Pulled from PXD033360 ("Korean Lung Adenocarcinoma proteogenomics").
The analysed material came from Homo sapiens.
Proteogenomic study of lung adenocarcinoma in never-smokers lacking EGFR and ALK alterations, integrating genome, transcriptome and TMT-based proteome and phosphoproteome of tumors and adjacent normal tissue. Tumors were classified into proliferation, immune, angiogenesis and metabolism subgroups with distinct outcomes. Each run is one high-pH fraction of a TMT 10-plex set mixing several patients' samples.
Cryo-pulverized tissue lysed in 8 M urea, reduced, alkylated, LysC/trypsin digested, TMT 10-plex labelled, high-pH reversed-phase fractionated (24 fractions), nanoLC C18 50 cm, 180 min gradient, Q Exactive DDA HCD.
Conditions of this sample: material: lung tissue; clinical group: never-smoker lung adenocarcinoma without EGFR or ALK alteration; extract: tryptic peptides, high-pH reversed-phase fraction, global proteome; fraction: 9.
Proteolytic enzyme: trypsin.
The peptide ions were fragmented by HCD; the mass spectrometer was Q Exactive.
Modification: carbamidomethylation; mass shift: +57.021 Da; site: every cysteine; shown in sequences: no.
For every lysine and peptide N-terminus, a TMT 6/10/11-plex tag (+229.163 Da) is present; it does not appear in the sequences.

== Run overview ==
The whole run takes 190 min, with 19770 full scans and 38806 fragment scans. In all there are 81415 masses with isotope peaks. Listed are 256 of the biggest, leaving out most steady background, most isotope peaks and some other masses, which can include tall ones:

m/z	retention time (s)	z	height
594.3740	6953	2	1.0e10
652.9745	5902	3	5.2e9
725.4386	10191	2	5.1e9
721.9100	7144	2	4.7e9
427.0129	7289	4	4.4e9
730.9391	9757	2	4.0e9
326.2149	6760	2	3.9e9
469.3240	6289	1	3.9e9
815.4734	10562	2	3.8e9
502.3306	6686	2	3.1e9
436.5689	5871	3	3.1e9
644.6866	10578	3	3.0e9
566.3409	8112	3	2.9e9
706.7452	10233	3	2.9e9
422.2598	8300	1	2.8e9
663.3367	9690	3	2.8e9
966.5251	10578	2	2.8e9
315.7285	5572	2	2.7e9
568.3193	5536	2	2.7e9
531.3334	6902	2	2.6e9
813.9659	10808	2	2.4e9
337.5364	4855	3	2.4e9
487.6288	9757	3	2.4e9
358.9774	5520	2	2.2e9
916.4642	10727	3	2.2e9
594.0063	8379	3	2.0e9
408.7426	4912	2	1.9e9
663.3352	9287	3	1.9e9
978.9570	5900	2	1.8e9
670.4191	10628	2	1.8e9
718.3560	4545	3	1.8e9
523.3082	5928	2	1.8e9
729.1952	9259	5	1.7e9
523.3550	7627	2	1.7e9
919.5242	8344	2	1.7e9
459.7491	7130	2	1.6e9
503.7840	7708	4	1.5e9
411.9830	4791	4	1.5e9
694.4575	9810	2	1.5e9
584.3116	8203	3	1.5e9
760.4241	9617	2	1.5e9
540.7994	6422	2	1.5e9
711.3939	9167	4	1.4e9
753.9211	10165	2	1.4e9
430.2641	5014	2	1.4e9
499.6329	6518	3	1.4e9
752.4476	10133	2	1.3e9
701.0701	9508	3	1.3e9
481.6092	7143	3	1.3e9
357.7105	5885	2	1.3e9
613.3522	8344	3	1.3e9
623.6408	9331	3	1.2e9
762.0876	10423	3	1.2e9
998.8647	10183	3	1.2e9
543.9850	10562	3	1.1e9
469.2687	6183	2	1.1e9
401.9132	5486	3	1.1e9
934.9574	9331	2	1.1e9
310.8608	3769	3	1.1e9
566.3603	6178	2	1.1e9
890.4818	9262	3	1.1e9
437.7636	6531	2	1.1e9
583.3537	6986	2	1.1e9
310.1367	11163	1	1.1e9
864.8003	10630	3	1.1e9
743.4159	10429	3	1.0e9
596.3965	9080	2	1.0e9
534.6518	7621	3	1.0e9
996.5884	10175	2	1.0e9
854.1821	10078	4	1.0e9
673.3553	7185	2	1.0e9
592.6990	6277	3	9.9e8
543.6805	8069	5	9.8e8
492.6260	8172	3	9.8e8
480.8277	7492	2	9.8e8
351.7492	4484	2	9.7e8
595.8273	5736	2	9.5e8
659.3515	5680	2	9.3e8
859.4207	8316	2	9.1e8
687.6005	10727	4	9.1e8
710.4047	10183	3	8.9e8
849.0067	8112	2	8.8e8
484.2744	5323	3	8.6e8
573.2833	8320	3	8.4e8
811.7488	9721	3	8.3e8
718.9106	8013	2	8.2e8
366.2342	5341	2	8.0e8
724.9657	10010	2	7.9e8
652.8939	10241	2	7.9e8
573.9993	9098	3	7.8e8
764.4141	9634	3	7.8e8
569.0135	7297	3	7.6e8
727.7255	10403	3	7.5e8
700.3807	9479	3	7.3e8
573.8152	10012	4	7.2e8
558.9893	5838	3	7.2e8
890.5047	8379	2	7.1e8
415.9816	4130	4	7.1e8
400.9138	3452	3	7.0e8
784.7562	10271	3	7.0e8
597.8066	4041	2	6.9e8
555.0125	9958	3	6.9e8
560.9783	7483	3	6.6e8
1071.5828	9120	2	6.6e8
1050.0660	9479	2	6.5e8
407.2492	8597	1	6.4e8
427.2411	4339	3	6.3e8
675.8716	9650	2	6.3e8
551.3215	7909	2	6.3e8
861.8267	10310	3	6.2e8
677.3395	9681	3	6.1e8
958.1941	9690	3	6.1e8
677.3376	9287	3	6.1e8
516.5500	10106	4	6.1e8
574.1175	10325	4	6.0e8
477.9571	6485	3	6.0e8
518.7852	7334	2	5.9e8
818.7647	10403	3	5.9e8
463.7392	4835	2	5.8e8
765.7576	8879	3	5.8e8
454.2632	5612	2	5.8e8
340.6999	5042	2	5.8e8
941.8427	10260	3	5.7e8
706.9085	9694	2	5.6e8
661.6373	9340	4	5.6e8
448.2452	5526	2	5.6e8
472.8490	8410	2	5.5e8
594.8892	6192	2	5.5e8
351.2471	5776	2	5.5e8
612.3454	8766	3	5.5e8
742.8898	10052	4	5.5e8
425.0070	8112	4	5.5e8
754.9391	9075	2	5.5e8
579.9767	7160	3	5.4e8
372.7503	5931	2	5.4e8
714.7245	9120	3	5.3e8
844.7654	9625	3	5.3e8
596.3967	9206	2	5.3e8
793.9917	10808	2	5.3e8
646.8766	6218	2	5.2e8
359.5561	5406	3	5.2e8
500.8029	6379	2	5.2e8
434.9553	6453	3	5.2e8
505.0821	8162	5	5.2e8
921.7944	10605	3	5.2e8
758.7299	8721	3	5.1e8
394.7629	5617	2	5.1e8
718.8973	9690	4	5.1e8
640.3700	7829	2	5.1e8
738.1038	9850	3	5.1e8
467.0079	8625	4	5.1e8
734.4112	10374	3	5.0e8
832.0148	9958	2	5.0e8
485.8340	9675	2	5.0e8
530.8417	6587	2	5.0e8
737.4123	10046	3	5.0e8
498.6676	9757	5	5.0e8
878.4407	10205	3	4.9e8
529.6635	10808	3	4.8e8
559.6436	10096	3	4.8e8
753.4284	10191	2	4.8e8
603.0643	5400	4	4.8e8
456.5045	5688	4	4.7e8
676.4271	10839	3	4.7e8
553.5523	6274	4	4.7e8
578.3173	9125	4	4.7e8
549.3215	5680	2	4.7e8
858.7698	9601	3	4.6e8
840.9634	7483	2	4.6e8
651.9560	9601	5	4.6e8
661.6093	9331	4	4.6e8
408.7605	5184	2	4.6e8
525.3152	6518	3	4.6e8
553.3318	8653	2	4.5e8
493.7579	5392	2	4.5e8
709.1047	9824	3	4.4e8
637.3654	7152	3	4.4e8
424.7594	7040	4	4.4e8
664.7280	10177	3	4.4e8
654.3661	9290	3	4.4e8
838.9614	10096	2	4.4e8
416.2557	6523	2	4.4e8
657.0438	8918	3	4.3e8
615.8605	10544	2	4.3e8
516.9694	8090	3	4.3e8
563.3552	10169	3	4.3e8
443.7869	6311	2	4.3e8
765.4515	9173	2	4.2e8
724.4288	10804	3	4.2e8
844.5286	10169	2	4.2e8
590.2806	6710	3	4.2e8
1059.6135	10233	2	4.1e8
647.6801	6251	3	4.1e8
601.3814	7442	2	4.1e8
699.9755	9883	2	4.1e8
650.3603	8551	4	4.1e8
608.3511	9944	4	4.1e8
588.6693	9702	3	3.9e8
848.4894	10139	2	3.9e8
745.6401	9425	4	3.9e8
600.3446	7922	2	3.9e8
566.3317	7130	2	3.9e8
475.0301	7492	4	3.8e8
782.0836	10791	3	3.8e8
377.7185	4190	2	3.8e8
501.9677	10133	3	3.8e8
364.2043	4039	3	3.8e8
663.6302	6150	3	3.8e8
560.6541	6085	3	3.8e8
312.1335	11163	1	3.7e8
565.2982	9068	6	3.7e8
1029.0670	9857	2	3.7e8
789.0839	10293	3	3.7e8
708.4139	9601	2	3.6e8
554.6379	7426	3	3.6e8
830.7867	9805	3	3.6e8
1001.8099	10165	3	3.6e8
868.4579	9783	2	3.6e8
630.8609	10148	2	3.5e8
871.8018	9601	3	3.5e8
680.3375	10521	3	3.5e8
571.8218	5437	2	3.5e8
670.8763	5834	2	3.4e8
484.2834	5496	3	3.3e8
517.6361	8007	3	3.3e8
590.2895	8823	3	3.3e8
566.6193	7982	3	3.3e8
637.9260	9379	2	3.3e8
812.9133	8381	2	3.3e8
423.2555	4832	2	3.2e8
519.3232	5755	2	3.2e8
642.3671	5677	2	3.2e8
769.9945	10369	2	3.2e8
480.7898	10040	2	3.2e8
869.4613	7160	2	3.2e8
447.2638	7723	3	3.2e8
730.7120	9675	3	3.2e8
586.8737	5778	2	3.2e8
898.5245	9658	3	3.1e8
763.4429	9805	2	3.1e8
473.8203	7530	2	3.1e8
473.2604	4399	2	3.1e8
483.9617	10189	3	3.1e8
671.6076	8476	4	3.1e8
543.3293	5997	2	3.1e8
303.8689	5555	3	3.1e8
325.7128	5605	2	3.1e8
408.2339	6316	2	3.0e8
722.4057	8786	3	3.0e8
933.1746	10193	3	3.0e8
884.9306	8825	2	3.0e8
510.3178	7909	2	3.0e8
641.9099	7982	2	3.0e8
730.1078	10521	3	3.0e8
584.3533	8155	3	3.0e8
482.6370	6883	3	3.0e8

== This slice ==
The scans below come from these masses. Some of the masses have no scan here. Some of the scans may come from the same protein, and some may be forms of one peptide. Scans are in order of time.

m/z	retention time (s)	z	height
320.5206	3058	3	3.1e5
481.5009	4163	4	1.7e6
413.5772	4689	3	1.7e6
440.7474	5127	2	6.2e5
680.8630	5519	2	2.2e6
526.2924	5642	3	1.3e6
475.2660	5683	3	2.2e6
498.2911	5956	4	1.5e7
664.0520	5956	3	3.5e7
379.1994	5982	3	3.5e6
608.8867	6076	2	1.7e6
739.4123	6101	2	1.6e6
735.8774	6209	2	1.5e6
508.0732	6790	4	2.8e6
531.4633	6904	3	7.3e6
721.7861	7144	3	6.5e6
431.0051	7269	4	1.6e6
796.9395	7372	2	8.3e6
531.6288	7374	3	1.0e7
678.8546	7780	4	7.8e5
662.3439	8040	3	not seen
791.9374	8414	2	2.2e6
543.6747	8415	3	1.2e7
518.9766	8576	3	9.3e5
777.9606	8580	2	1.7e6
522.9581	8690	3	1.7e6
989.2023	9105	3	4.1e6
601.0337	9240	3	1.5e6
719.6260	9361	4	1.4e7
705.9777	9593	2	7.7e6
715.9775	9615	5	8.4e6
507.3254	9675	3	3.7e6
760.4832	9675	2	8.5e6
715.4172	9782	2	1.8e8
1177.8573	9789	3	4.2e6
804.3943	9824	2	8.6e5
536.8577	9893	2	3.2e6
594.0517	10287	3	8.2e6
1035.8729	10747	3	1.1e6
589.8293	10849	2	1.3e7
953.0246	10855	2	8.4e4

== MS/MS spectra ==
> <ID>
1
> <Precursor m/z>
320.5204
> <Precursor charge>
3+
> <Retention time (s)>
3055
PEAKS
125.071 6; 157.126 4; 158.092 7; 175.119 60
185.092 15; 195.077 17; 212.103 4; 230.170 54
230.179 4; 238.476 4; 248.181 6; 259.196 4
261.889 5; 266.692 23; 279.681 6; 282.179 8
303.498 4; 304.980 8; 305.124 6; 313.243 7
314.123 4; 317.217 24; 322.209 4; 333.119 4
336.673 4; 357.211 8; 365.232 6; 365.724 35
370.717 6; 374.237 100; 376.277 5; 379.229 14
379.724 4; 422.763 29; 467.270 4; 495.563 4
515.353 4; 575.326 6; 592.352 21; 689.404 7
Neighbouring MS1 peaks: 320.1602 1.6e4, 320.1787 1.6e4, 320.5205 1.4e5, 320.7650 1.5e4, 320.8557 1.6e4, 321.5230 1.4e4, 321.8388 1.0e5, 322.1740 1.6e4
Shortlist: not identified

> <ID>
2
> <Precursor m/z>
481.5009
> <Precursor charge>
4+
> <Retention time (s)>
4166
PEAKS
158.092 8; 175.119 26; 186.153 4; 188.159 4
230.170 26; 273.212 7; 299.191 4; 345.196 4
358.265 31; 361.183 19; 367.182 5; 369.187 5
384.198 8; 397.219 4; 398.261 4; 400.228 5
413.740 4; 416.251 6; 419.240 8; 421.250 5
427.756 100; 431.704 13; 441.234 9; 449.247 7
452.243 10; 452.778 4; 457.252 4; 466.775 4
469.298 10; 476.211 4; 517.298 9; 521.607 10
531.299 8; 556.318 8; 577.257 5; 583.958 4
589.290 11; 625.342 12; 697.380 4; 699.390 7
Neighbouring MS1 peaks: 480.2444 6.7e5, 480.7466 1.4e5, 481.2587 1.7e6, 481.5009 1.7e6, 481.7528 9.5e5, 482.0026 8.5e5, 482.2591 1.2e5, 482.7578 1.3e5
Shortlist: {"DKETEERTDGER": "99%"}
From: Splicing regulator SDE2 (SDE2, Q6IQ49)
Labelled peaks: y1-NH3 (158.092), y1 (175.119), cleaved tag (230.170), b1 (345.196), y3 (361.183), y6(2+) (367.182), b3(2+) (416.251), y7(2+) (431.704), b4(2+) (466.775), y4 (476.211), b9(3+) (521.607), b5(2+) (531.299), y5 (577.257)

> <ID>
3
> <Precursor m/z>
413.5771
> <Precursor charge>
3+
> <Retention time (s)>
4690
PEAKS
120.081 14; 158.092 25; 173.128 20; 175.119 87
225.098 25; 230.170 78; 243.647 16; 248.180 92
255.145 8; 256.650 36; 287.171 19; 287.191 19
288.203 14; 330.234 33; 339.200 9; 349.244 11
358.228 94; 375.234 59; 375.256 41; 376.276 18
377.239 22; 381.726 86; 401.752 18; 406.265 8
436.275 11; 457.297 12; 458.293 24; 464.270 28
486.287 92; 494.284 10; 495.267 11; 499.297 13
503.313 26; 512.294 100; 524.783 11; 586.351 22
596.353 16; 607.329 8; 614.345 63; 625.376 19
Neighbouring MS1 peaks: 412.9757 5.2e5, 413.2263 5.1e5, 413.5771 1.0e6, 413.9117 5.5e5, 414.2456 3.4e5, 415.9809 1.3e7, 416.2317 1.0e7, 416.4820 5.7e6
Shortlist: {"GAQQIHSIR": "99%"}
From: Transcriptional repressor p66-alpha (GATAD2A, Q86YP4)
Labelled peaks: y1-NH3 (158.092), y1 (175.119), int HS (225.098), cleaved tag (230.170), y4(2+) (256.650), b1 (287.191), y2 (288.203), a2 (330.234), b2 (358.228), y3 (375.234), a3 (458.293), b3 (486.287), y4-H2O (494.284), y4-NH3 (495.267), y4 (512.294), a4 (586.351), b4 (614.345), y5 (625.376)

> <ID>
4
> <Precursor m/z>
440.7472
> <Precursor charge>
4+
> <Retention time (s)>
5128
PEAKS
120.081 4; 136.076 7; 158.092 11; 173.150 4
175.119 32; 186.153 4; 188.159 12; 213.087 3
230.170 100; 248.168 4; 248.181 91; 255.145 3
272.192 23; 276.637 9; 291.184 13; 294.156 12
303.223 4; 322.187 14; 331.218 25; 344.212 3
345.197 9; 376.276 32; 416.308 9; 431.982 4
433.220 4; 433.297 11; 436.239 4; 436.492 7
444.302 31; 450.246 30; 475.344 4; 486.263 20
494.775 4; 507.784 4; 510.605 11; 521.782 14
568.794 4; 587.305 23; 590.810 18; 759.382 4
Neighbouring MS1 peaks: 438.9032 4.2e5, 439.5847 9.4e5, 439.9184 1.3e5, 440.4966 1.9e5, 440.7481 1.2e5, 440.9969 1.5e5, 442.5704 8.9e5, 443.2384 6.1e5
Shortlist: not identified

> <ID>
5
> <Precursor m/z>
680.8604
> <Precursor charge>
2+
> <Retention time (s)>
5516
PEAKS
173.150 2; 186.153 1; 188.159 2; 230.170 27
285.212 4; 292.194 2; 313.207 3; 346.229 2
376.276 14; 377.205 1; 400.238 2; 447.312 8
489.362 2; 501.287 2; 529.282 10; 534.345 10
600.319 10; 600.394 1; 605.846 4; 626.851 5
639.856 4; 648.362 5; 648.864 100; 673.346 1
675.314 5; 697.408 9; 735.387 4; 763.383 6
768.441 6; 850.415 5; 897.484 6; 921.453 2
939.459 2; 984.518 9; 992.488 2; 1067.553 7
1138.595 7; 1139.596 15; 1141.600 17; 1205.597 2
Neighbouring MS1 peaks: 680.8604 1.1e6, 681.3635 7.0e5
Shortlist: {"M(ox)SEAYSAK": "99%"}
From: Dihydropyrimidine dehydrogenase [NADP(+)] (DPYD, Q12882)
Labelled peaks: cleaved tag (230.170), y1 (376.276), b1 (377.205), b2-CH4SO (400.238), y2 (447.312), b3-CH4SO (529.282), y3 (534.345), b4-CH4SO (600.319), p-CH4SO(2+) (648.864), y4 (697.408), b5-CH4SO (763.383), y5 (768.441), b6-CH4SO (850.415), y6 (897.484), b7-CH4SO (921.453), y7 (984.518)

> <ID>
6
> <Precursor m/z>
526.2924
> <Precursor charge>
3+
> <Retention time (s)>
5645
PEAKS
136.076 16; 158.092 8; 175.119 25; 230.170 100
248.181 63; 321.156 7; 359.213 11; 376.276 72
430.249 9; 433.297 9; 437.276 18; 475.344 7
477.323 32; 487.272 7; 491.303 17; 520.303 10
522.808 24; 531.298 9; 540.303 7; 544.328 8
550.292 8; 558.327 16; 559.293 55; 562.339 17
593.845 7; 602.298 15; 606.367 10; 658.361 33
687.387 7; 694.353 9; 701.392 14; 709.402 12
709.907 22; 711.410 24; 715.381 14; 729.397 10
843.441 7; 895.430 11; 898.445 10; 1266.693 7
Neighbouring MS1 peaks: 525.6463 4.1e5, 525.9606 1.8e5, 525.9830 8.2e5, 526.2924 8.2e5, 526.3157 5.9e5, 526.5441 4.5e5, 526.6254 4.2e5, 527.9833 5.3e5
Shortlist: {"Q(deam)AEVANQETK": "99%"}
From: Non-histone chromosomal protein HMG-14 (HMGN1, P05114)
Labelled peaks: cleaved tag (230.170), b1 (359.213), y1 (376.276), b2 (430.249), y2 (477.323), a3 (531.298), b3 (559.293), y3 (606.367), b4 (658.361), b5 (729.397), b6 (843.441)

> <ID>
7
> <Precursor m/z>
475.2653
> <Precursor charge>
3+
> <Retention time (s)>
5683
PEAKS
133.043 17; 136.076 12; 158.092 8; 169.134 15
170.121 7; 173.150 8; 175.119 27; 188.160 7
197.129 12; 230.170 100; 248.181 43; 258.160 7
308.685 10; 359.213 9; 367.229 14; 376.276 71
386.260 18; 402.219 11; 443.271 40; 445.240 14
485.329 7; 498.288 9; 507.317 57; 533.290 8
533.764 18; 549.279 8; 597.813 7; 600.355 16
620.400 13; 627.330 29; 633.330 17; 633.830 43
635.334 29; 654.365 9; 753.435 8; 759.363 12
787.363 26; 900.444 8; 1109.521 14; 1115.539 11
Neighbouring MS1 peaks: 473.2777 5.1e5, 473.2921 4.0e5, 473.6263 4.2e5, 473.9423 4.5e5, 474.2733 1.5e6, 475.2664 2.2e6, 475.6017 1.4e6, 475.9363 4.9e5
Shortlist: {"ERECLMK": "99%"}
From: Serine/threonine-protein kinase 10 (STK10, O94804)
Labelled peaks: immonium C(cam) (133.043), cleaved tag (230.170), b2(2+) (258.160), b1 (359.213), y1 (376.276), b2-NH3 (498.288), y2 (507.317), y6(2+) (533.290), y3 (620.400), b3-NH3 (627.330), b4-NH3 (787.363), b5-NH3 (900.444)

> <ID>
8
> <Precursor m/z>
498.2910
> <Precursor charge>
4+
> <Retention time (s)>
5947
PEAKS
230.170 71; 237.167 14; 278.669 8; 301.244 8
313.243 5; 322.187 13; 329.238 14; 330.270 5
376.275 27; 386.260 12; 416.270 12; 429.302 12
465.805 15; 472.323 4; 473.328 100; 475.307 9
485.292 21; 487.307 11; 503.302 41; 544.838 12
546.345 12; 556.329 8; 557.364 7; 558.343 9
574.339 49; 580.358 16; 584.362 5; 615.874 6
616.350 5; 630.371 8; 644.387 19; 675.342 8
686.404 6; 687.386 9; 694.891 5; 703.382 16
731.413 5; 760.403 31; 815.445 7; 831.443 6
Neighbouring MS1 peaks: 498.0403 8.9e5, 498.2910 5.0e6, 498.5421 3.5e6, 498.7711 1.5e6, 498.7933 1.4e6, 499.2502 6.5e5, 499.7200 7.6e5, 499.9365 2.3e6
Shortlist: {"VSSAEGAAKEEPK": "99%"}
From: Non-histone chromosomal protein HMG-14 (HMGN1, P05114)
Labelled peaks: cleaved tag (230.170), y2(2+) (237.167), a1 (301.244), b1 (329.238), y1 (376.275), b2 (416.270), int AK (429.302), y2 (473.328), a3 (475.307), b3-H2O (485.292), int KE (487.307), b3 (503.302), y5(2+) (544.838), a4 (546.345), b4-H2O (556.329), int GAAK (557.364), int AKE (558.343), b4 (574.339), y6(2+) (580.358), y3-H2O (584.362), y7(2+) (615.874), int KEE (616.350), b9(2+) (630.371), y8(2+) (644.387), int AKEE (687.386), b10(2+) (694.891), b5 (703.382), y4 (731.413), b6 (760.403), b7 (831.443)

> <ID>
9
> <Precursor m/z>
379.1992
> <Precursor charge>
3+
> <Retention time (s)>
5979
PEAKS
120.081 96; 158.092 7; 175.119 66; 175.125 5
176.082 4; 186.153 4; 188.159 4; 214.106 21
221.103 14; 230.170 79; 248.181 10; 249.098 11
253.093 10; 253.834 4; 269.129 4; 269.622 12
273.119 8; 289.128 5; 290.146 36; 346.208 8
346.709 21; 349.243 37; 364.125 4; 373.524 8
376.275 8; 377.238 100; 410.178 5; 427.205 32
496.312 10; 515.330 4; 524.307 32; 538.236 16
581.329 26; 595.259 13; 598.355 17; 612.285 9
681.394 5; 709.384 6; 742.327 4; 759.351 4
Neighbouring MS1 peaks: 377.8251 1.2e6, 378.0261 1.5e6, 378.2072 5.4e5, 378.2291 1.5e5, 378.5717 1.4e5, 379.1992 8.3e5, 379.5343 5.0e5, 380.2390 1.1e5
Shortlist: {"FFGQHDR": "99%"}
From: MYND-type zinc finger-containing chromatin reader ZMYND8 (ZMYND8, Q9ULU4)
Labelled peaks: immonium F (120.081), y1-NH3 (158.092), y1 (175.119), y3(2+) (214.106), cleaved tag (230.170), int HD (253.093), y4-H2O(2+) (269.129), y4-NH3(2+) (269.622), y2-NH3 (273.119), y2 (290.146), a1 (349.243), p-NH3(3+) (373.524), b1 (377.238), y3-NH3 (410.178), y3 (427.205), a2 (496.312), b2 (524.307), y4-NH3 (538.236), b3 (581.329), y5-NH3 (595.259), y5 (612.285), a4 (681.394), b4 (709.384), y6-NH3 (742.327), y6 (759.351)

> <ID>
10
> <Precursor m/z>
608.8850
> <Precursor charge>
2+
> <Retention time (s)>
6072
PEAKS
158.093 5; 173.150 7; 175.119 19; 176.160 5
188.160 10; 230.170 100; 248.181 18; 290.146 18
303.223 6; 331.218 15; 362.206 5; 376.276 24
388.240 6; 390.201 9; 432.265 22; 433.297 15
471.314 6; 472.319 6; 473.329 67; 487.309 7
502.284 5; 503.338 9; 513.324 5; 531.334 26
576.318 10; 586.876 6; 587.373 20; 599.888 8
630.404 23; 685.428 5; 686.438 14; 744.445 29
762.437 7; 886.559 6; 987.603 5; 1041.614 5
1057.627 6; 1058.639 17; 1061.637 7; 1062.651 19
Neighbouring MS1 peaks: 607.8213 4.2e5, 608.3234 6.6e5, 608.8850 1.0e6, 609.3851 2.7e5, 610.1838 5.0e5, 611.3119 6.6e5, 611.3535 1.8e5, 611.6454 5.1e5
Shortlist: {"TTVVNPK": "99%"}
From: Integrin beta-1 (ITGB1, P05556)
Labelled peaks: cleaved tag (230.170), a1 (303.223), b1 (331.218), y1 (376.276), b2 (432.265), y2 (473.329), a3 (503.338), b3-H2O (513.324), b3 (531.334), y3 (587.373), p-H2O(2+) (599.888), b4 (630.404), y4 (686.438), b5 (744.445), y6 (886.559)

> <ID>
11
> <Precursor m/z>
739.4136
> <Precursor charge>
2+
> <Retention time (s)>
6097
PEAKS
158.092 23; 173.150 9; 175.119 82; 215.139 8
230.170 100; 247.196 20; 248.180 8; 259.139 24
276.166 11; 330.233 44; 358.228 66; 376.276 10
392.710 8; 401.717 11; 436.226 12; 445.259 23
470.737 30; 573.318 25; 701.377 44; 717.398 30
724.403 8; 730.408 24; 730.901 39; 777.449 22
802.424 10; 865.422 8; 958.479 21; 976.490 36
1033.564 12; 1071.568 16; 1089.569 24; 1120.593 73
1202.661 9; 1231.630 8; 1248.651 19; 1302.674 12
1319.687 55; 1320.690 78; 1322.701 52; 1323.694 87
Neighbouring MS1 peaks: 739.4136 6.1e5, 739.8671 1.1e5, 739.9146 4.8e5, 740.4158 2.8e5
Shortlist: {"QSQQTSSLLTR": "99%"}
From: Zinc finger FYVE domain-containing protein 26 (ZFYVE26, Q68DK2)
Labelled peaks: y1-NH3 (158.092), y1 (175.119), int LT (215.139), cleaved tag (230.170), y2-NH3 (259.139), y2 (276.166), a1 (330.233), b1 (358.228), b2 (445.259), b3 (573.318), b4 (701.377), p-H2O(2+) (730.408), p-NH3(2+) (730.901), y7 (777.449), b5 (802.424), b7-H2O (958.479), b7 (976.490), y9 (1033.564), b8-H2O (1071.568), b8 (1089.569), y10 (1120.593), b9 (1202.661)

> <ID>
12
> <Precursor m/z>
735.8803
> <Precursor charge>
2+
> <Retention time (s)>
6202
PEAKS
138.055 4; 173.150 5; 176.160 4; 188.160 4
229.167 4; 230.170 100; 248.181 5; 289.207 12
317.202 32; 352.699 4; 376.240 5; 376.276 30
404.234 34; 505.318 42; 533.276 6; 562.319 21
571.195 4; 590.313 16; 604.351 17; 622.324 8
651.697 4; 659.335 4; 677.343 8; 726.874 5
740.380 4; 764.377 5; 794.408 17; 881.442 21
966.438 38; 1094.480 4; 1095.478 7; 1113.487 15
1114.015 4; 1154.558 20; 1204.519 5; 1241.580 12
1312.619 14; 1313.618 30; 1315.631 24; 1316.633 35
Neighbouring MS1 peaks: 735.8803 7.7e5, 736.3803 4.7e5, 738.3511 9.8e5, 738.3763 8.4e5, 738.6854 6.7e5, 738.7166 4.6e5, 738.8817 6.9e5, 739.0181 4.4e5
Shortlist: {"SSWSSSDEK": "99%"}
From: MYND-type zinc finger-containing chromatin reader ZMYND8 (ZMYND8, Q9ULU4)
Labelled peaks: cleaved tag (230.170), a1 (289.207), b1 (317.202), a2 (376.240), y1 (376.276), b2 (404.234), y2 (505.318), a3 (562.319), b3 (590.313), b4-H2O (659.335), b4 (677.343), p-H2O(2+) (726.874), b5 (764.377), y5 (794.408), y6 (881.442), b7 (966.438), b8 (1095.478), y8 (1154.558)

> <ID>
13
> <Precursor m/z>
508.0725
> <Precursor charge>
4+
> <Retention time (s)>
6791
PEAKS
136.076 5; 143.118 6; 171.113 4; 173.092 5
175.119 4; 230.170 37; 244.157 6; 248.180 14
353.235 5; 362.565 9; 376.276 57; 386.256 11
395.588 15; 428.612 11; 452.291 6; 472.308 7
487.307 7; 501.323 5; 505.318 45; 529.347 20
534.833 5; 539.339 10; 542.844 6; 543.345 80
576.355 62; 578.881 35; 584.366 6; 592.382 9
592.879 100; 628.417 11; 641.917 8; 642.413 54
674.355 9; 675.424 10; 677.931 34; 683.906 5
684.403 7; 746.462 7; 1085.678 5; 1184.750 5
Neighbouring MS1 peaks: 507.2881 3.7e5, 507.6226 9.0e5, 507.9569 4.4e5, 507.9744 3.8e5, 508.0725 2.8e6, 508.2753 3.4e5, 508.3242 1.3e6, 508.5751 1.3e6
Shortlist: {"RKAEAAVVAVAEK": "99%"}
From: Selenoprotein H (SELENOH, Q8IZQ5)
Labelled peaks: int AV-CO (143.118), int AV (171.113), cleaved tag (230.170), y2-H2O(2+) (244.157), b6(3+) (362.565), y1 (376.276), b7(3+) (395.588), b8(3+) (428.612), b9(3+) (452.291), b4(2+) (472.308), y2-H2O (487.307), y2 (505.318), b6-NH3(2+) (534.833), b6(2+) (543.345), y3 (576.355), b7-NH3(2+) (584.366), b7(2+) (592.879), b8(2+) (642.413), y4 (675.424), b9(2+) (677.931), y5 (746.462), b6 (1085.678), b7 (1184.750)

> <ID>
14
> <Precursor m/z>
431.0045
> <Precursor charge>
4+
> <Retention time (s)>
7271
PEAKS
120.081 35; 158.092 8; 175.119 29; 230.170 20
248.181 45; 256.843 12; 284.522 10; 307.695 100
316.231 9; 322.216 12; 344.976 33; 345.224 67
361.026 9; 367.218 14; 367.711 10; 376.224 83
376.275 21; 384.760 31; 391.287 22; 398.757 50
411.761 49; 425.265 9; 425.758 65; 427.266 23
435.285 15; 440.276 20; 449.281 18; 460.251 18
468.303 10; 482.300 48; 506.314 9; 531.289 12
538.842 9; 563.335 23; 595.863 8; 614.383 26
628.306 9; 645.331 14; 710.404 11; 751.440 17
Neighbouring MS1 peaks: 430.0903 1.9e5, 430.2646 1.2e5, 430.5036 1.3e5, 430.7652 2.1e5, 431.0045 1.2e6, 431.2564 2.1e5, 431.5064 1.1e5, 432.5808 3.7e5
Shortlist: {"RIDHVLLNADGIR": "99%"}
From: Zinc finger FYVE domain-containing protein 26 (ZFYVE26, Q68DK2)
Labelled peaks: y1-NH3 (158.092), y1 (175.119), cleaved tag (230.170), b3(2+) (307.695), y3 (345.224), b4-H2O(2+) (367.218), b4-NH3(2+) (367.711), b4(2+) (376.224), b5(2+) (425.758), y4 (460.251), b6(2+) (482.300), y5 (531.289), b7(2+) (538.842), b8(2+) (595.863), b3 (614.383), y6-NH3 (628.306), y6 (645.331), b4 (751.440)

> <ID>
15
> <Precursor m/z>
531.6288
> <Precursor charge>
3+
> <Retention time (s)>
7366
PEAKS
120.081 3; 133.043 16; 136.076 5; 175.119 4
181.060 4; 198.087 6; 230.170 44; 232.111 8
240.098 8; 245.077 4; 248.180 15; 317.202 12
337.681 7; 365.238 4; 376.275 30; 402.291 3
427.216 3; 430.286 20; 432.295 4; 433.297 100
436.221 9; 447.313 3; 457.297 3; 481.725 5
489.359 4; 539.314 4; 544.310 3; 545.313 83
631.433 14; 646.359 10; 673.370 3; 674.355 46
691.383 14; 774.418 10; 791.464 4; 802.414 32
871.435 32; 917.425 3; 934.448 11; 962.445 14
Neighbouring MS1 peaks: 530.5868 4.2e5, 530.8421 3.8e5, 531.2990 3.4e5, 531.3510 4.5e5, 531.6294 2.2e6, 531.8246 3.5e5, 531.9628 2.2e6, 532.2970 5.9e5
Shortlist: {"SLDEQCVVGK": "99%"}
From: Phospholipid scramblase 1 (PLSCR1, O15162)
Labelled peaks: immonium C(cam) (133.043), cleaved tag (230.170), int DE (245.077), b1 (317.202), y1 (376.275), a2 (402.291), b2 (430.286), y2 (433.297), b3 (545.313), y4 (631.433), a4 (646.359), b4 (674.355), a5 (774.418), y5 (791.464), b5 (802.414), a6 (934.448), b6 (962.445)

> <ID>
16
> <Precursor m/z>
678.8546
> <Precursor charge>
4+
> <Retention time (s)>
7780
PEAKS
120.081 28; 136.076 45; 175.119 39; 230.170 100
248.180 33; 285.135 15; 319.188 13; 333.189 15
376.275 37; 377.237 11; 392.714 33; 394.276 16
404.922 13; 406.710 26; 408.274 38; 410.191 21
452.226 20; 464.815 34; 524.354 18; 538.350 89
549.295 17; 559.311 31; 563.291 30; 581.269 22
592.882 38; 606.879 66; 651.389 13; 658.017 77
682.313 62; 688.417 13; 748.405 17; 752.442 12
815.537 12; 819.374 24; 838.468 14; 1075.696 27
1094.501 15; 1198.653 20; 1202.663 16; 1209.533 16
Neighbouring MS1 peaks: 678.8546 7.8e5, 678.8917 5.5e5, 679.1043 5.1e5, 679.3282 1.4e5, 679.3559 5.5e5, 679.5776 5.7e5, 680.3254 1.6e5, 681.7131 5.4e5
Shortlist: {"KVELFHYQDGAFHTEYNR": "99%"}
From: Protein disulfide-isomerase A5 (PDIA5, Q14554)
Labelled peaks: immonium F (120.081), immonium Y (136.076), y1 (175.119), cleaved tag (230.170), int FH (285.135), b6(3+) (404.922), b3(2+) (408.274), y6(2+) (410.191), y3 (452.226), b4(2+) (464.815), b5(2+) (538.350), b10(3+) (559.311), y4 (581.269), b6(2+) (606.879), y5 (682.313), b7(2+) (688.417), b8(2+) (752.442), b3 (815.537), y6 (819.374), b10(2+) (838.468), b5 (1075.696), y9 (1094.501), y10 (1209.533)

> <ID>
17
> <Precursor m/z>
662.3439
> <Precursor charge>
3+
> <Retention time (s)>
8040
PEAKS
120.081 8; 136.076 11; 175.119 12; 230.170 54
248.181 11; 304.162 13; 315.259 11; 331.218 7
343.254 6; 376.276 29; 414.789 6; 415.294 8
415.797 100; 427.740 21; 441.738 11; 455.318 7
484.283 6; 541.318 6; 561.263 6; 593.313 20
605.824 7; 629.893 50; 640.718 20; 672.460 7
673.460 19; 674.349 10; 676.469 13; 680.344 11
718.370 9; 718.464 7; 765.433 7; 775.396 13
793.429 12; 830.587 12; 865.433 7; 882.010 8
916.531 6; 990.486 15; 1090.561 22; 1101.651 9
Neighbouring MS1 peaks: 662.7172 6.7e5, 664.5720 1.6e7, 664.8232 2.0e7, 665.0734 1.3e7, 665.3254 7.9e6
Shortlist: {"REYGFISQTLQEER": "90%"}
From: Transmembrane and coiled-coil domain protein 3 (TMCC3, Q9ULS5)
Labelled peaks: immonium F (120.081), immonium Y (136.076), y1 (175.119), cleaved tag (230.170), y2 (304.162), b5(2+) (441.738), y4 (561.263), b8(2+) (605.824), y5 (674.349), b4-NH3 (718.370), y6 (775.396), b5-NH3 (865.433), y8 (990.486)

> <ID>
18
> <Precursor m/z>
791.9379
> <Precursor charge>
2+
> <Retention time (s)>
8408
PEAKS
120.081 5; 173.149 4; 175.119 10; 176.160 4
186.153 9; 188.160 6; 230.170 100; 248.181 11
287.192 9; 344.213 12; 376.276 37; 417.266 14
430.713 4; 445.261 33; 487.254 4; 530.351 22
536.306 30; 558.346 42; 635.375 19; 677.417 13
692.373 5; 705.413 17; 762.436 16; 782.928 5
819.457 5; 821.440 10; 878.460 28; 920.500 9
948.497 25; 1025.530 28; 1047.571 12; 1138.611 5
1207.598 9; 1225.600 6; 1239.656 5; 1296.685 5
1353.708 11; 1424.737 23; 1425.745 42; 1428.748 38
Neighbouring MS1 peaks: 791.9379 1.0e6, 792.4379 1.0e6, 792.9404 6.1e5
Shortlist: {"GGTLFGGEVCK": "99%"}
From: Lamina-associated polypeptide 2, isoform alpha (TMPO, P42166)
Labelled peaks: immonium F (120.081), cleaved tag (230.170), b1 (287.192), b2 (344.213), y1 (376.276), a3 (417.266), b3 (445.261), a4 (530.351), y2 (536.306), b4 (558.346), y3 (635.375), a5 (677.417), b5 (705.413), b6 (762.436), p-H2O(2+) (782.928), b7 (819.457), y5 (821.440), y6 (878.460), a8 (920.500), b8 (948.497), y7 (1025.530), b9 (1047.571), y8 (1138.611), b10 (1207.598), y9 (1239.656), y10 (1296.685)

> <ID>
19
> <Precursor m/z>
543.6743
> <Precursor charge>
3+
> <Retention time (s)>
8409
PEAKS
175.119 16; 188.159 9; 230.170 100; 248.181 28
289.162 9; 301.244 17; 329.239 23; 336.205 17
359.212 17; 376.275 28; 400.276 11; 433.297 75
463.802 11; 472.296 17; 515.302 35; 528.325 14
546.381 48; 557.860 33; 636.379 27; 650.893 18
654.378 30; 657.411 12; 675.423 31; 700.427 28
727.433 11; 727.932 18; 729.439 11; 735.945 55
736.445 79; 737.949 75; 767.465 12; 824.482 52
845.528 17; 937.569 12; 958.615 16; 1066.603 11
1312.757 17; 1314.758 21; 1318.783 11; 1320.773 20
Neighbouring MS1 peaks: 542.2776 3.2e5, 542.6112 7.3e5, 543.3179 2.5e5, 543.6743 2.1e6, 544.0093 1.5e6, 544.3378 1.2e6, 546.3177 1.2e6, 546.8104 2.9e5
Shortlist: {"VADRLGLELGK": "99%"}
From: Ribose-phosphate pyrophosphokinase 2 (PRPS2, P11908)
Labelled peaks: cleaved tag (230.170), a1 (301.244), b1 (329.239), b4(2+) (336.205), y1 (376.275), b2 (400.276), y2 (433.297), b3 (515.302), y3 (546.381), y8(2+) (557.860), y10(2+) (650.893), b4-NH3 (654.378), y4-H2O (657.411), y4 (675.423), b5-NH3 (767.465), b6-NH3 (824.482), y6 (845.528), b7-NH3 (937.569), y7 (958.615), b8-NH3 (1066.603)

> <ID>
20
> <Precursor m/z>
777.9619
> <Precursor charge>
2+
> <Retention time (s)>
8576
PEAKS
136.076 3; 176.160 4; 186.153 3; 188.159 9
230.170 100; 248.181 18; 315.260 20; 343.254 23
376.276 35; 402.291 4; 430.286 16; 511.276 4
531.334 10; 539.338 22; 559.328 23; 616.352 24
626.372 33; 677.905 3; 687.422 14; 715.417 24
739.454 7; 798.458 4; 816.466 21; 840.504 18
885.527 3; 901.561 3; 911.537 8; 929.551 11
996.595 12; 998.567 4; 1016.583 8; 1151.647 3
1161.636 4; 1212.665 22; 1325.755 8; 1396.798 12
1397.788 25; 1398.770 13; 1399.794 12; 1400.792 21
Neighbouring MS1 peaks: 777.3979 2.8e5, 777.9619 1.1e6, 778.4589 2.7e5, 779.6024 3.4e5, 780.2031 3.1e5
Shortlist: {"LSEGVTISYK": "99%"}
From: Integrin beta-1 (ITGB1, P05556)
Labelled peaks: immonium Y (136.076), cleaved tag (230.170), a1 (315.260), b1 (343.254), y1 (376.276), a2 (402.291), b2 (430.286), a3 (531.334), y2 (539.338), b3 (559.328), b4 (616.352), y3 (626.372), a5 (687.422), b5 (715.417), y4 (739.454), b6-H2O (798.458), b6 (816.466), y5 (840.504), a7 (901.561), b7-H2O (911.537), b7 (929.551), y7 (996.595), b8-H2O (998.567), b8 (1016.583), b9-H2O (1161.636), y9 (1212.665)

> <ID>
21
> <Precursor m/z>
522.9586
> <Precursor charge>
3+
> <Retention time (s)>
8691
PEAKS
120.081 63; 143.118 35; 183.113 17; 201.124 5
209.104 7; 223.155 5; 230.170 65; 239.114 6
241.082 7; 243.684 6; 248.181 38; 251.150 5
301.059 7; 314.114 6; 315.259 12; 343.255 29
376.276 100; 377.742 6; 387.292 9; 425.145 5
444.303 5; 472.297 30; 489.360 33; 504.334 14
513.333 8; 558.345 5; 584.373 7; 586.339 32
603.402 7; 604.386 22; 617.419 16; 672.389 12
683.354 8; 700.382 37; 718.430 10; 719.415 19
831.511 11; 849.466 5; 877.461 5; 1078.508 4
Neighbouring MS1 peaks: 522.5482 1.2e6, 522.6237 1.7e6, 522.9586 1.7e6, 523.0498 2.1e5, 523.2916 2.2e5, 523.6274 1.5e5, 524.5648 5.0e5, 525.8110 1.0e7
Shortlist: {"LENNFDDIK picked at isotope +1": "99%"}
From: Dihydropyrimidine dehydrogenase [NADP(+)] (DPYD, Q12882)
Labelled peaks: immonium F (120.081), cleaved tag (230.170), a1 (315.259), b1 (343.255), y1 (376.276), a2 (444.303), b2 (472.297), y2 (489.360), a3 (558.345), b3 (586.339), y3 (604.386), a4 (672.389), b4-NH3 (683.354), b4 (700.382), y4 (719.415)

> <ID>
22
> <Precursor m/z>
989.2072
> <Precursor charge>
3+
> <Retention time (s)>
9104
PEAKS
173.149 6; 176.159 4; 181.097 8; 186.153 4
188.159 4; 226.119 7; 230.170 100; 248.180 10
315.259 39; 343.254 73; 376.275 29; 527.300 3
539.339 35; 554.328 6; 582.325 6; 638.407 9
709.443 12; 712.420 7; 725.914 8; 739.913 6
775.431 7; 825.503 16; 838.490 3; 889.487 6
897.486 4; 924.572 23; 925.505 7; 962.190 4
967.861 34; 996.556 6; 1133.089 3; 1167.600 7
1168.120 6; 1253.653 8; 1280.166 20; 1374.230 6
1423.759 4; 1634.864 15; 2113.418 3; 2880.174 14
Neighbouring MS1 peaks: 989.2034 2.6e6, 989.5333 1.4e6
Shortlist: {"LPQGSLVPYM(ox)PNAVEQASEAVYK": "75%", "LPQGSLVP(ox)YMPNAVEQASEAVYK": "15%"}
Positional isomers that this scan does not fully resolve.
From: FAD synthase (FLAD1, Q8NFF5)
Labelled peaks (first sequence): int PQ (226.119), cleaved tag (230.170), a1 (315.259), b1 (343.254), y1 (376.275), y2 (539.339), int PQGSLV (582.325), y3 (638.407), y4 (709.443), b5 (712.420), b6 (825.503), y5 (838.490), b7 (924.572), p-CH4SO(3+) (967.861), y7 (996.556), y9 (1253.653), y11 (1423.759), y13 (1634.864)

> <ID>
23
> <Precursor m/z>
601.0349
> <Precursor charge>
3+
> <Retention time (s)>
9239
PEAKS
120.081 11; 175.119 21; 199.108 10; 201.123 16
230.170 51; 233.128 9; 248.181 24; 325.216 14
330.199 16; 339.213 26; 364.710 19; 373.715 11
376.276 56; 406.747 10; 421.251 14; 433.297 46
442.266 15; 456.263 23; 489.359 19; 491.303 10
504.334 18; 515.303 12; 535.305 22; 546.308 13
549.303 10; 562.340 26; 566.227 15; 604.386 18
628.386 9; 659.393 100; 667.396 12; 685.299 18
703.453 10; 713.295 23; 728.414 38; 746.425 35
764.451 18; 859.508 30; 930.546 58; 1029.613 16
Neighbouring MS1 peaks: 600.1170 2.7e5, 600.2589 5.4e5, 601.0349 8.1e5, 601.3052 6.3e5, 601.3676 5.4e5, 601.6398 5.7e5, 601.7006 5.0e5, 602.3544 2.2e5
Shortlist: {"TQSLSLAVIPEGK": "99%"}
From: Zinc finger FYVE domain-containing protein 26 (ZFYVE26, Q68DK2)
Labelled peaks: int SL (201.123), cleaved tag (230.170), y4(2+) (330.199), y1 (376.276), y2 (433.297), b3 (546.308), y3 (562.340), b4 (659.393), b5-H2O (728.414), b5 (746.425), b6 (859.508), b7 (930.546), b8 (1029.613)

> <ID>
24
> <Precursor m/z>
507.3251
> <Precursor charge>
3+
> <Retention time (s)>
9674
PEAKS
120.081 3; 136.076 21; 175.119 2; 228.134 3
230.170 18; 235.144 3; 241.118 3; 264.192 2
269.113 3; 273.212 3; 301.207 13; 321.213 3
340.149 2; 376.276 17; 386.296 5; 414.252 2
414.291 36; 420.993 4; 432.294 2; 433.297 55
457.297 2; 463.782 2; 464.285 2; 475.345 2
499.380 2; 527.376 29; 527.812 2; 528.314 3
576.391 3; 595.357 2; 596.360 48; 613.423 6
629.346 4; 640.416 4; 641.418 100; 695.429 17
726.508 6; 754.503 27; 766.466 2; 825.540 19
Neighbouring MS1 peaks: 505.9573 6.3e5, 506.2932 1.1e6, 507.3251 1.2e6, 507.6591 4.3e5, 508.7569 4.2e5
Shortlist: {"AIINLAVYGK": "99%"}
From: Carboxypeptidase Q (CPQ, Q9Y646)
Labelled peaks: immonium Y (136.076), int IN (228.134), cleaved tag (230.170), a1 (273.212), b1 (301.207), y1 (376.276), a2 (386.296), b2 (414.291), y2 (433.297), a3 (499.380), b3 (527.376), y3 (596.360), a4 (613.423), b4 (641.418), y4 (695.429), a5 (726.508), b5 (754.503), y5 (766.466), b6 (825.540)

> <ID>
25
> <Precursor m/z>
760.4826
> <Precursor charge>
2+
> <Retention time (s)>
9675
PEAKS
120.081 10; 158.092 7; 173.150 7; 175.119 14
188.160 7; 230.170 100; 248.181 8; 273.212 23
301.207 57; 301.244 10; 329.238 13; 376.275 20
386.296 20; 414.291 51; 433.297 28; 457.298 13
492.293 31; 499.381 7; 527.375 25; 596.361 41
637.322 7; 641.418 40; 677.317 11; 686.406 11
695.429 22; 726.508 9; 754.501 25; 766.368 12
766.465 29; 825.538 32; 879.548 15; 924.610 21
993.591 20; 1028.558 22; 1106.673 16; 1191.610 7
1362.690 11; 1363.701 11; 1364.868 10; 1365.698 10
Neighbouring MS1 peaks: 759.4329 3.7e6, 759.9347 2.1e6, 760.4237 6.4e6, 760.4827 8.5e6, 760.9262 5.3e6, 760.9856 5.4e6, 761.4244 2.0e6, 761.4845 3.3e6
The same neutral mass as scan 24, at another charge and at about the same time. Recurring here: that scan's b4, b5, b6, y1, y2, y3, y4 and y5.
Shortlist: {"AIINLAVYGK": "99%"}
From: Carboxypeptidase Q (CPQ, Q9Y646)
Labelled peaks: cleaved tag (230.170), a1 (273.212), b1 (301.207), y1 (376.275), a2 (386.296), b2 (414.291), y2 (433.297), a3 (499.381), b3 (527.375), y3 (596.361), b4 (641.418), y4 (695.429), a5 (726.508), b5 (754.501), y5 (766.465), b6 (825.538), y6 (879.548), b7 (924.610), y7 (993.591), y8 (1106.673)
Likely co-fragmented peptide: VQQTVQDLFGR [z=2] - y1 (175.119), b2 (457.298), y4 (492.293), b4 (686.406), b7 (1028.558), y10 (1191.610)

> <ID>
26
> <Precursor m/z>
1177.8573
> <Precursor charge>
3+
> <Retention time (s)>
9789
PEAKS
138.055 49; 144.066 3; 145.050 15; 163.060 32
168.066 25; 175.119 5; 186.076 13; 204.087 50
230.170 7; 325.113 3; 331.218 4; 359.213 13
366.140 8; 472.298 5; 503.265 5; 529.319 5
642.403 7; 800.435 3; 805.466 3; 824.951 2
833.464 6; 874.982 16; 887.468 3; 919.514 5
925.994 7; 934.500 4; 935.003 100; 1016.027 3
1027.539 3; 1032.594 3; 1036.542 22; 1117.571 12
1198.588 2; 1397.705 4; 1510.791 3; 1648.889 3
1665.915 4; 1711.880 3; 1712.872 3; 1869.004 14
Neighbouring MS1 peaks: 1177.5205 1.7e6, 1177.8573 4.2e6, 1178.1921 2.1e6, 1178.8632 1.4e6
Shortlist: {"ELGLYNLMN(HexNAc2Hex9)ITR picked at isotope +1": "90%"}
From: Insulin receptor (INSR, P06213)
Labelled peaks: HexNAc fragment oxonium (138.055), HexNAc fragment oxonium (144.066), HexNAc-2H2O oxonium (168.066), y1 (175.119), HexNAc-H2O oxonium (186.076), HexNAc oxonium (204.087), cleaved tag (230.170), a1 (331.218), b1 (359.213), HexHexNAc oxonium (366.140), b2 (472.298), b3 (529.319), b4 (642.403), b5 (805.466), Y0(2+) (833.464), b6 (919.514), Y1(2+) (935.003), b7 (1032.594), Y2(2+) (1036.542), Y3(2+) (1117.571), Y4(2+) (1198.588), Y0 (1665.915), Y1 (1869.004)

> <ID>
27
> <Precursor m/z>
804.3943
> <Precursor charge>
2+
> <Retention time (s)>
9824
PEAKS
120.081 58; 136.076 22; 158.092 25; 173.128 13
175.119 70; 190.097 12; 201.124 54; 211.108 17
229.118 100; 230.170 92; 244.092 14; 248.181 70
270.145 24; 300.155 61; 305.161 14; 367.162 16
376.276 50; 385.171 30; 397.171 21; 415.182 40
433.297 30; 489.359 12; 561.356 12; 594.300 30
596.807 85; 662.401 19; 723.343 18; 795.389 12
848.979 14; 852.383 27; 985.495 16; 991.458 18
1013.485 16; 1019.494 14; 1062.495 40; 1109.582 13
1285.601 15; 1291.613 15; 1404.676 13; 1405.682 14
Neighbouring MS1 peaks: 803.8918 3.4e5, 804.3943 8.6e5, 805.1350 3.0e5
Shortlist: unknown

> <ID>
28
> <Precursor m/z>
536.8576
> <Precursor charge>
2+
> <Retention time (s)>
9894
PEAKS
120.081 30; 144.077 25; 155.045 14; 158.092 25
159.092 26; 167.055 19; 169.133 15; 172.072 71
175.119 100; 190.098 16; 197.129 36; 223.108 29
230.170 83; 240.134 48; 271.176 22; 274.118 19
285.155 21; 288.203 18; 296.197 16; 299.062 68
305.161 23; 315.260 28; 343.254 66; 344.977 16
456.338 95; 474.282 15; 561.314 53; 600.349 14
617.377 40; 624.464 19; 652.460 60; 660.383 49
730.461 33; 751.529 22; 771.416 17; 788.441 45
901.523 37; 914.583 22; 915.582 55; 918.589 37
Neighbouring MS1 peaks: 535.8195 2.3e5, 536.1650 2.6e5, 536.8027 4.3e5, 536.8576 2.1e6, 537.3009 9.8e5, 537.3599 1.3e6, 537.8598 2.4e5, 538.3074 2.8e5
Shortlist: {"LLPVVFR": "99%"}
From: Zinc finger FYVE domain-containing protein 26 (ZFYVE26, Q68DK2)
Labelled peaks: immonium F (120.081), y1-NH3 (158.092), y1 (175.119), cleaved tag (230.170), int PVV (296.197), y2-NH3 (305.161), a1 (315.260), b1 (343.254), b2 (456.338), y5-NH3 (600.349), y5 (617.377), a4 (624.464), b4 (652.460), y6 (730.461), b5 (751.529)

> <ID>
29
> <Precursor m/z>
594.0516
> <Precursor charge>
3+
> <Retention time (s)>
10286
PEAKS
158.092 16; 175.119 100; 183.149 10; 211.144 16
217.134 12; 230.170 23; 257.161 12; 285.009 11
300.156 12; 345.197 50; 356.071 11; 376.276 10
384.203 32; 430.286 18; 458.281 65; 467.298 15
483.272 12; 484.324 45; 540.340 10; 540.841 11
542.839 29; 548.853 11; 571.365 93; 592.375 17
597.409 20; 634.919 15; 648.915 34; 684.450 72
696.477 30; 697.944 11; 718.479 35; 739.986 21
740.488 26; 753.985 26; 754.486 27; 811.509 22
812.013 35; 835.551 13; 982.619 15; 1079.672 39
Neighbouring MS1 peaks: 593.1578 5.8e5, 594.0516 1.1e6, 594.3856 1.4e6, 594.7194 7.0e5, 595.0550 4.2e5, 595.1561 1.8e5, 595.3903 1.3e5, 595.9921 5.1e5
Shortlist: {"DIILPFRVIPLVR": "99%"}
From: AP-2 complex subunit mu (AP2M1, Q96CW1)
Labelled peaks: y1-NH3 (158.092), y1 (175.119), int LP-CO (183.149), int LP (211.144), cleaved tag (230.170), y2-NH3 (257.161), b1 (345.197), a2 (430.286), b2 (458.281), y4-NH3 (467.298), y4 (484.324), y9-NH3(2+) (540.340), y9-NH3(2+)+i (540.841), b7(2+) (542.839), y9(2+) (548.853), b3 (571.365), b8(2+) (592.375), y5 (597.409), b9(2+) (648.915), b4 (684.450), y6 (696.477), y12(2+) (718.479), b11(2+) (753.985), b11(2+)+i (754.486), y7-NH3 (835.551), y8-NH3 (982.619), y9-NH3 (1079.672)

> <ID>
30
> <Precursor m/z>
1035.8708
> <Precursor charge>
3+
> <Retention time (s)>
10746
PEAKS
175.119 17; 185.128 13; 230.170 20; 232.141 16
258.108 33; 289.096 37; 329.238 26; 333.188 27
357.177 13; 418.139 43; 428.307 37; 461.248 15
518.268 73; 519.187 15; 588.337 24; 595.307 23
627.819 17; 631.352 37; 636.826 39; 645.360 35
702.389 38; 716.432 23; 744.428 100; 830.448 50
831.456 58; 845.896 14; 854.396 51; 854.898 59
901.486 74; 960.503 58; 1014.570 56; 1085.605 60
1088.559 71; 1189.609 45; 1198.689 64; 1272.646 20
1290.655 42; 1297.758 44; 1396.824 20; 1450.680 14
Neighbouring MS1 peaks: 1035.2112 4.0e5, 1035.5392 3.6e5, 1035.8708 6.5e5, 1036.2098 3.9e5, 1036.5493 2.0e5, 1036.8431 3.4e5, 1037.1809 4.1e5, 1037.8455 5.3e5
Shortlist: {"VVCGVSEQTTCQEVVIALAQAIGQTGR picked at isotope +2": "85%", "VVCGVSEQTTCQ(deam)EVVIALAQAIGQTGR picked at isotope +1": "15%"}
Deamidation and a 13C precursor both add about 1 Da.
From: Ras association domain-containing protein 7 (RASSF7, Q02833)
Labelled peaks (first sequence): y1 (175.119), int IA (185.128), cleaved tag (230.170), y2 (232.141), int EQ (258.108), int CQ (289.096), b1 (329.238), y3 (333.188), int QEV (357.177), int CQE (418.139), b2 (428.307), y4 (461.248), y5 (518.268), int TCQE (519.187), b3 (588.337), y6 (631.352), b4 (645.360), y7 (702.389), a5 (716.432), b5 (744.428), y8 (830.448), b6 (831.456), y9 (901.486), b7 (960.503), y10 (1014.570), y11 (1085.605), b8 (1088.559), b9 (1189.609), y12 (1198.689), b10-H2O (1272.646), b10 (1290.655), y13 (1297.758), y14 (1396.824), b11 (1450.680)

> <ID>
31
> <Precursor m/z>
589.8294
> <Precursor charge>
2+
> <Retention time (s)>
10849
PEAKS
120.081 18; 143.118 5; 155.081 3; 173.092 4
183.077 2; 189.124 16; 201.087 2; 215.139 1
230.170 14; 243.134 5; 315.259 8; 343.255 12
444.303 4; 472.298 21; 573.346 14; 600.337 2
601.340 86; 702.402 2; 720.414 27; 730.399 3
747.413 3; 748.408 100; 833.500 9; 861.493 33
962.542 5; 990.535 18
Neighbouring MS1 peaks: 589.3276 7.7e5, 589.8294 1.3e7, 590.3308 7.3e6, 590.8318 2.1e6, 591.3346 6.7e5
Shortlist: {"IEEFLEAV": "99%"}
From: Chloride intracellular channel protein 1 (CLIC1, O00299)
Labelled peaks: immonium F (120.081), int EA-CO (173.092), int EA-H2O (183.077), y2 (189.124), int EA (201.087), int LE-CO (215.139), cleaved tag (230.170), int LE (243.134), a1 (315.259), b1 (343.255), a2 (444.303), b2 (472.298), a3 (573.346), b3 (601.340), a4 (720.414), b4-H2O (730.399), b4 (748.408), a5 (833.500), b5 (861.493), a6 (962.542), b6 (990.535)

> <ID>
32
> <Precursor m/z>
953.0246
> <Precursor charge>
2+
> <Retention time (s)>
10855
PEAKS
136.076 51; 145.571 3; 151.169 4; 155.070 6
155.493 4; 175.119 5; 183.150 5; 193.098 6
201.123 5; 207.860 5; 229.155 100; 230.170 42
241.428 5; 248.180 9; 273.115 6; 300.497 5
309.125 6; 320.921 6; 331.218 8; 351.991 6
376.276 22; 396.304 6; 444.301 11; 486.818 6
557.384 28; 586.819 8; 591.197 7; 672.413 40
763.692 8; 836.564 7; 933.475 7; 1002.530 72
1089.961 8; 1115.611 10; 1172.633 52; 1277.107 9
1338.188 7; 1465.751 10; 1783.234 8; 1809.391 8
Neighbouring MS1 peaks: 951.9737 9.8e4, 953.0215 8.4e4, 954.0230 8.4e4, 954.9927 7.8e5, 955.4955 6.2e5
Shortlist: {"TIIDNTDLGYEVLPI": "99%"}
From: Mitochondrial outer membrane protein SLC25A46 (SLC25A46, Q96AG3)
Labelled peaks: immonium Y (136.076), y2 (229.155), cleaved tag (230.170), b1 (331.218), b2 (444.301), b3 (557.384), b4 (672.413), b7 (1002.530), b8 (1115.611), b9 (1172.633)

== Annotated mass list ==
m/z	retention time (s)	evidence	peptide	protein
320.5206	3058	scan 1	unassigned	-
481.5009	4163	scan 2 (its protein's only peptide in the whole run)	DKETEERTDGER	SDE2 (rests on one peptide)
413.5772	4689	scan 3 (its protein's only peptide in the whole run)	GAQQIHSIR	GATAD2A (rests on one peptide)
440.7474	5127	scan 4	unassigned	-
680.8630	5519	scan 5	M(ox)SEAYSAK	DPYD
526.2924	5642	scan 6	Q(deam)AEVANQETK	HMGN1
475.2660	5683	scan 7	ERECLMK	STK10
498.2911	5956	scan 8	VSSAEGAAKEEPK	HMGN1
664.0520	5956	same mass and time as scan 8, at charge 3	VSSAEGAAKEEPK	HMGN1
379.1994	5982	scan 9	FFGQHDR	ZMYND8
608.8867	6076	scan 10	TTVVNPK	ITGB1
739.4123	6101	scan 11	QSQQTSSLLTR	ZFYVE26
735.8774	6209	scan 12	SSWSSSDEK	ZMYND8
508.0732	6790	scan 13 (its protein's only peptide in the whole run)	RKAEAAVVAVAEK	SELENOH (rests on one peptide)
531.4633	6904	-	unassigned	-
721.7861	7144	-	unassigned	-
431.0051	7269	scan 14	RIDHVLLNADGIR	ZFYVE26
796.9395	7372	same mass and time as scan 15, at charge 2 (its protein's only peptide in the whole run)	SLDEQCVVGK	PLSCR1 (rests on one peptide)
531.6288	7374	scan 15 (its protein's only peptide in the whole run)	SLDEQCVVGK	PLSCR1 (rests on one peptide)
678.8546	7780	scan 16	KVELFHYQDGAFHTEYNR	PDIA5
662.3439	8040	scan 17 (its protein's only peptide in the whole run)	REYGFISQTLQEER	TMCC3 (rests on one peptide)
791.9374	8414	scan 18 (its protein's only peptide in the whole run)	GGTLFGGEVCK	TMPO (rests on one peptide)
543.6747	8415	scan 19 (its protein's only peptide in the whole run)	VADRLGLELGK	PRPS2 (rests on one peptide)
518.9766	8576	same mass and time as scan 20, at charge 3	LSEGVTISYK	ITGB1
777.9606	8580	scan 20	LSEGVTISYK	ITGB1
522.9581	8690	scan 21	LENNFDDIK picked at isotope +1	DPYD
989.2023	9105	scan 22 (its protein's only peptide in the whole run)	LPQGSLVPYM(ox)PNAVEQASEAVYK (site uncertain)	FLAD1 (rests on one peptide)
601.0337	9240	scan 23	TQSLSLAVIPEGK	ZFYVE26
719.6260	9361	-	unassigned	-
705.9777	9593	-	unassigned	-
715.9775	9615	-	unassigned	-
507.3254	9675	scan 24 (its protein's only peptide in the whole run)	AIINLAVYGK	CPQ (rests on one peptide)
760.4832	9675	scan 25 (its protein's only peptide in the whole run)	AIINLAVYGK	CPQ (rests on one peptide)
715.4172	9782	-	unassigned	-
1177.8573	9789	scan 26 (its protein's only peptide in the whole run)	ELGLYNLMN(HexNAc2Hex9)ITR picked at isotope +1	INSR (rests on one peptide)
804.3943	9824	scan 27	unassigned	-
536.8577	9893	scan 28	LLPVVFR	ZFYVE26
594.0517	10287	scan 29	DIILPFRVIPLVR	AP2M1
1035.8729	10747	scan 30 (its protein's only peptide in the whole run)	VVCGVSEQTTCQEVVIALAQAIGQTGR picked at isotope +2	RASSF7 (rests on one peptide)
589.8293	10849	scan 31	IEEFLEAV	CLIC1
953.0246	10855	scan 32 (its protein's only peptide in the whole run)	TIIDNTDLGYEVLPI	SLC25A46 (rests on one peptide)

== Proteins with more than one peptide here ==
- Scans 5 and 21: 2 peptides of Dihydropyrimidine dehydrogenase [NADP(+)] (DPYD, Q12882). These scans cover residues 55-63 and 182-189 of its 1025 residues.
- Scans 6 and 8: 2 peptides of Non-histone chromosomal protein HMG-14 (HMGN1, P05114). These scans cover residues 6-18 and 62-71 of its 100 residues.
- Scans 9 and 12: 2 peptides of MYND-type zinc finger-containing chromatin reader ZMYND8 (ZMYND8, Q9ULU4). These scans cover residues 307-313 and 1149-1157 of its 1186 residues.
- Scans 10 and 20: 2 peptides of Integrin beta-1 (ITGB1, P05556). These scans cover residues 389-398 and 788-794 of its 798 residues.
- Scans 11, 14, 23 and 28: 4 peptides of Zinc finger FYVE domain-containing protein 26 (ZFYVE26, Q68DK2). These scans cover residues 93-99, 1009-1021, 1242-1252 and 2141-2153 of its 2539 residues.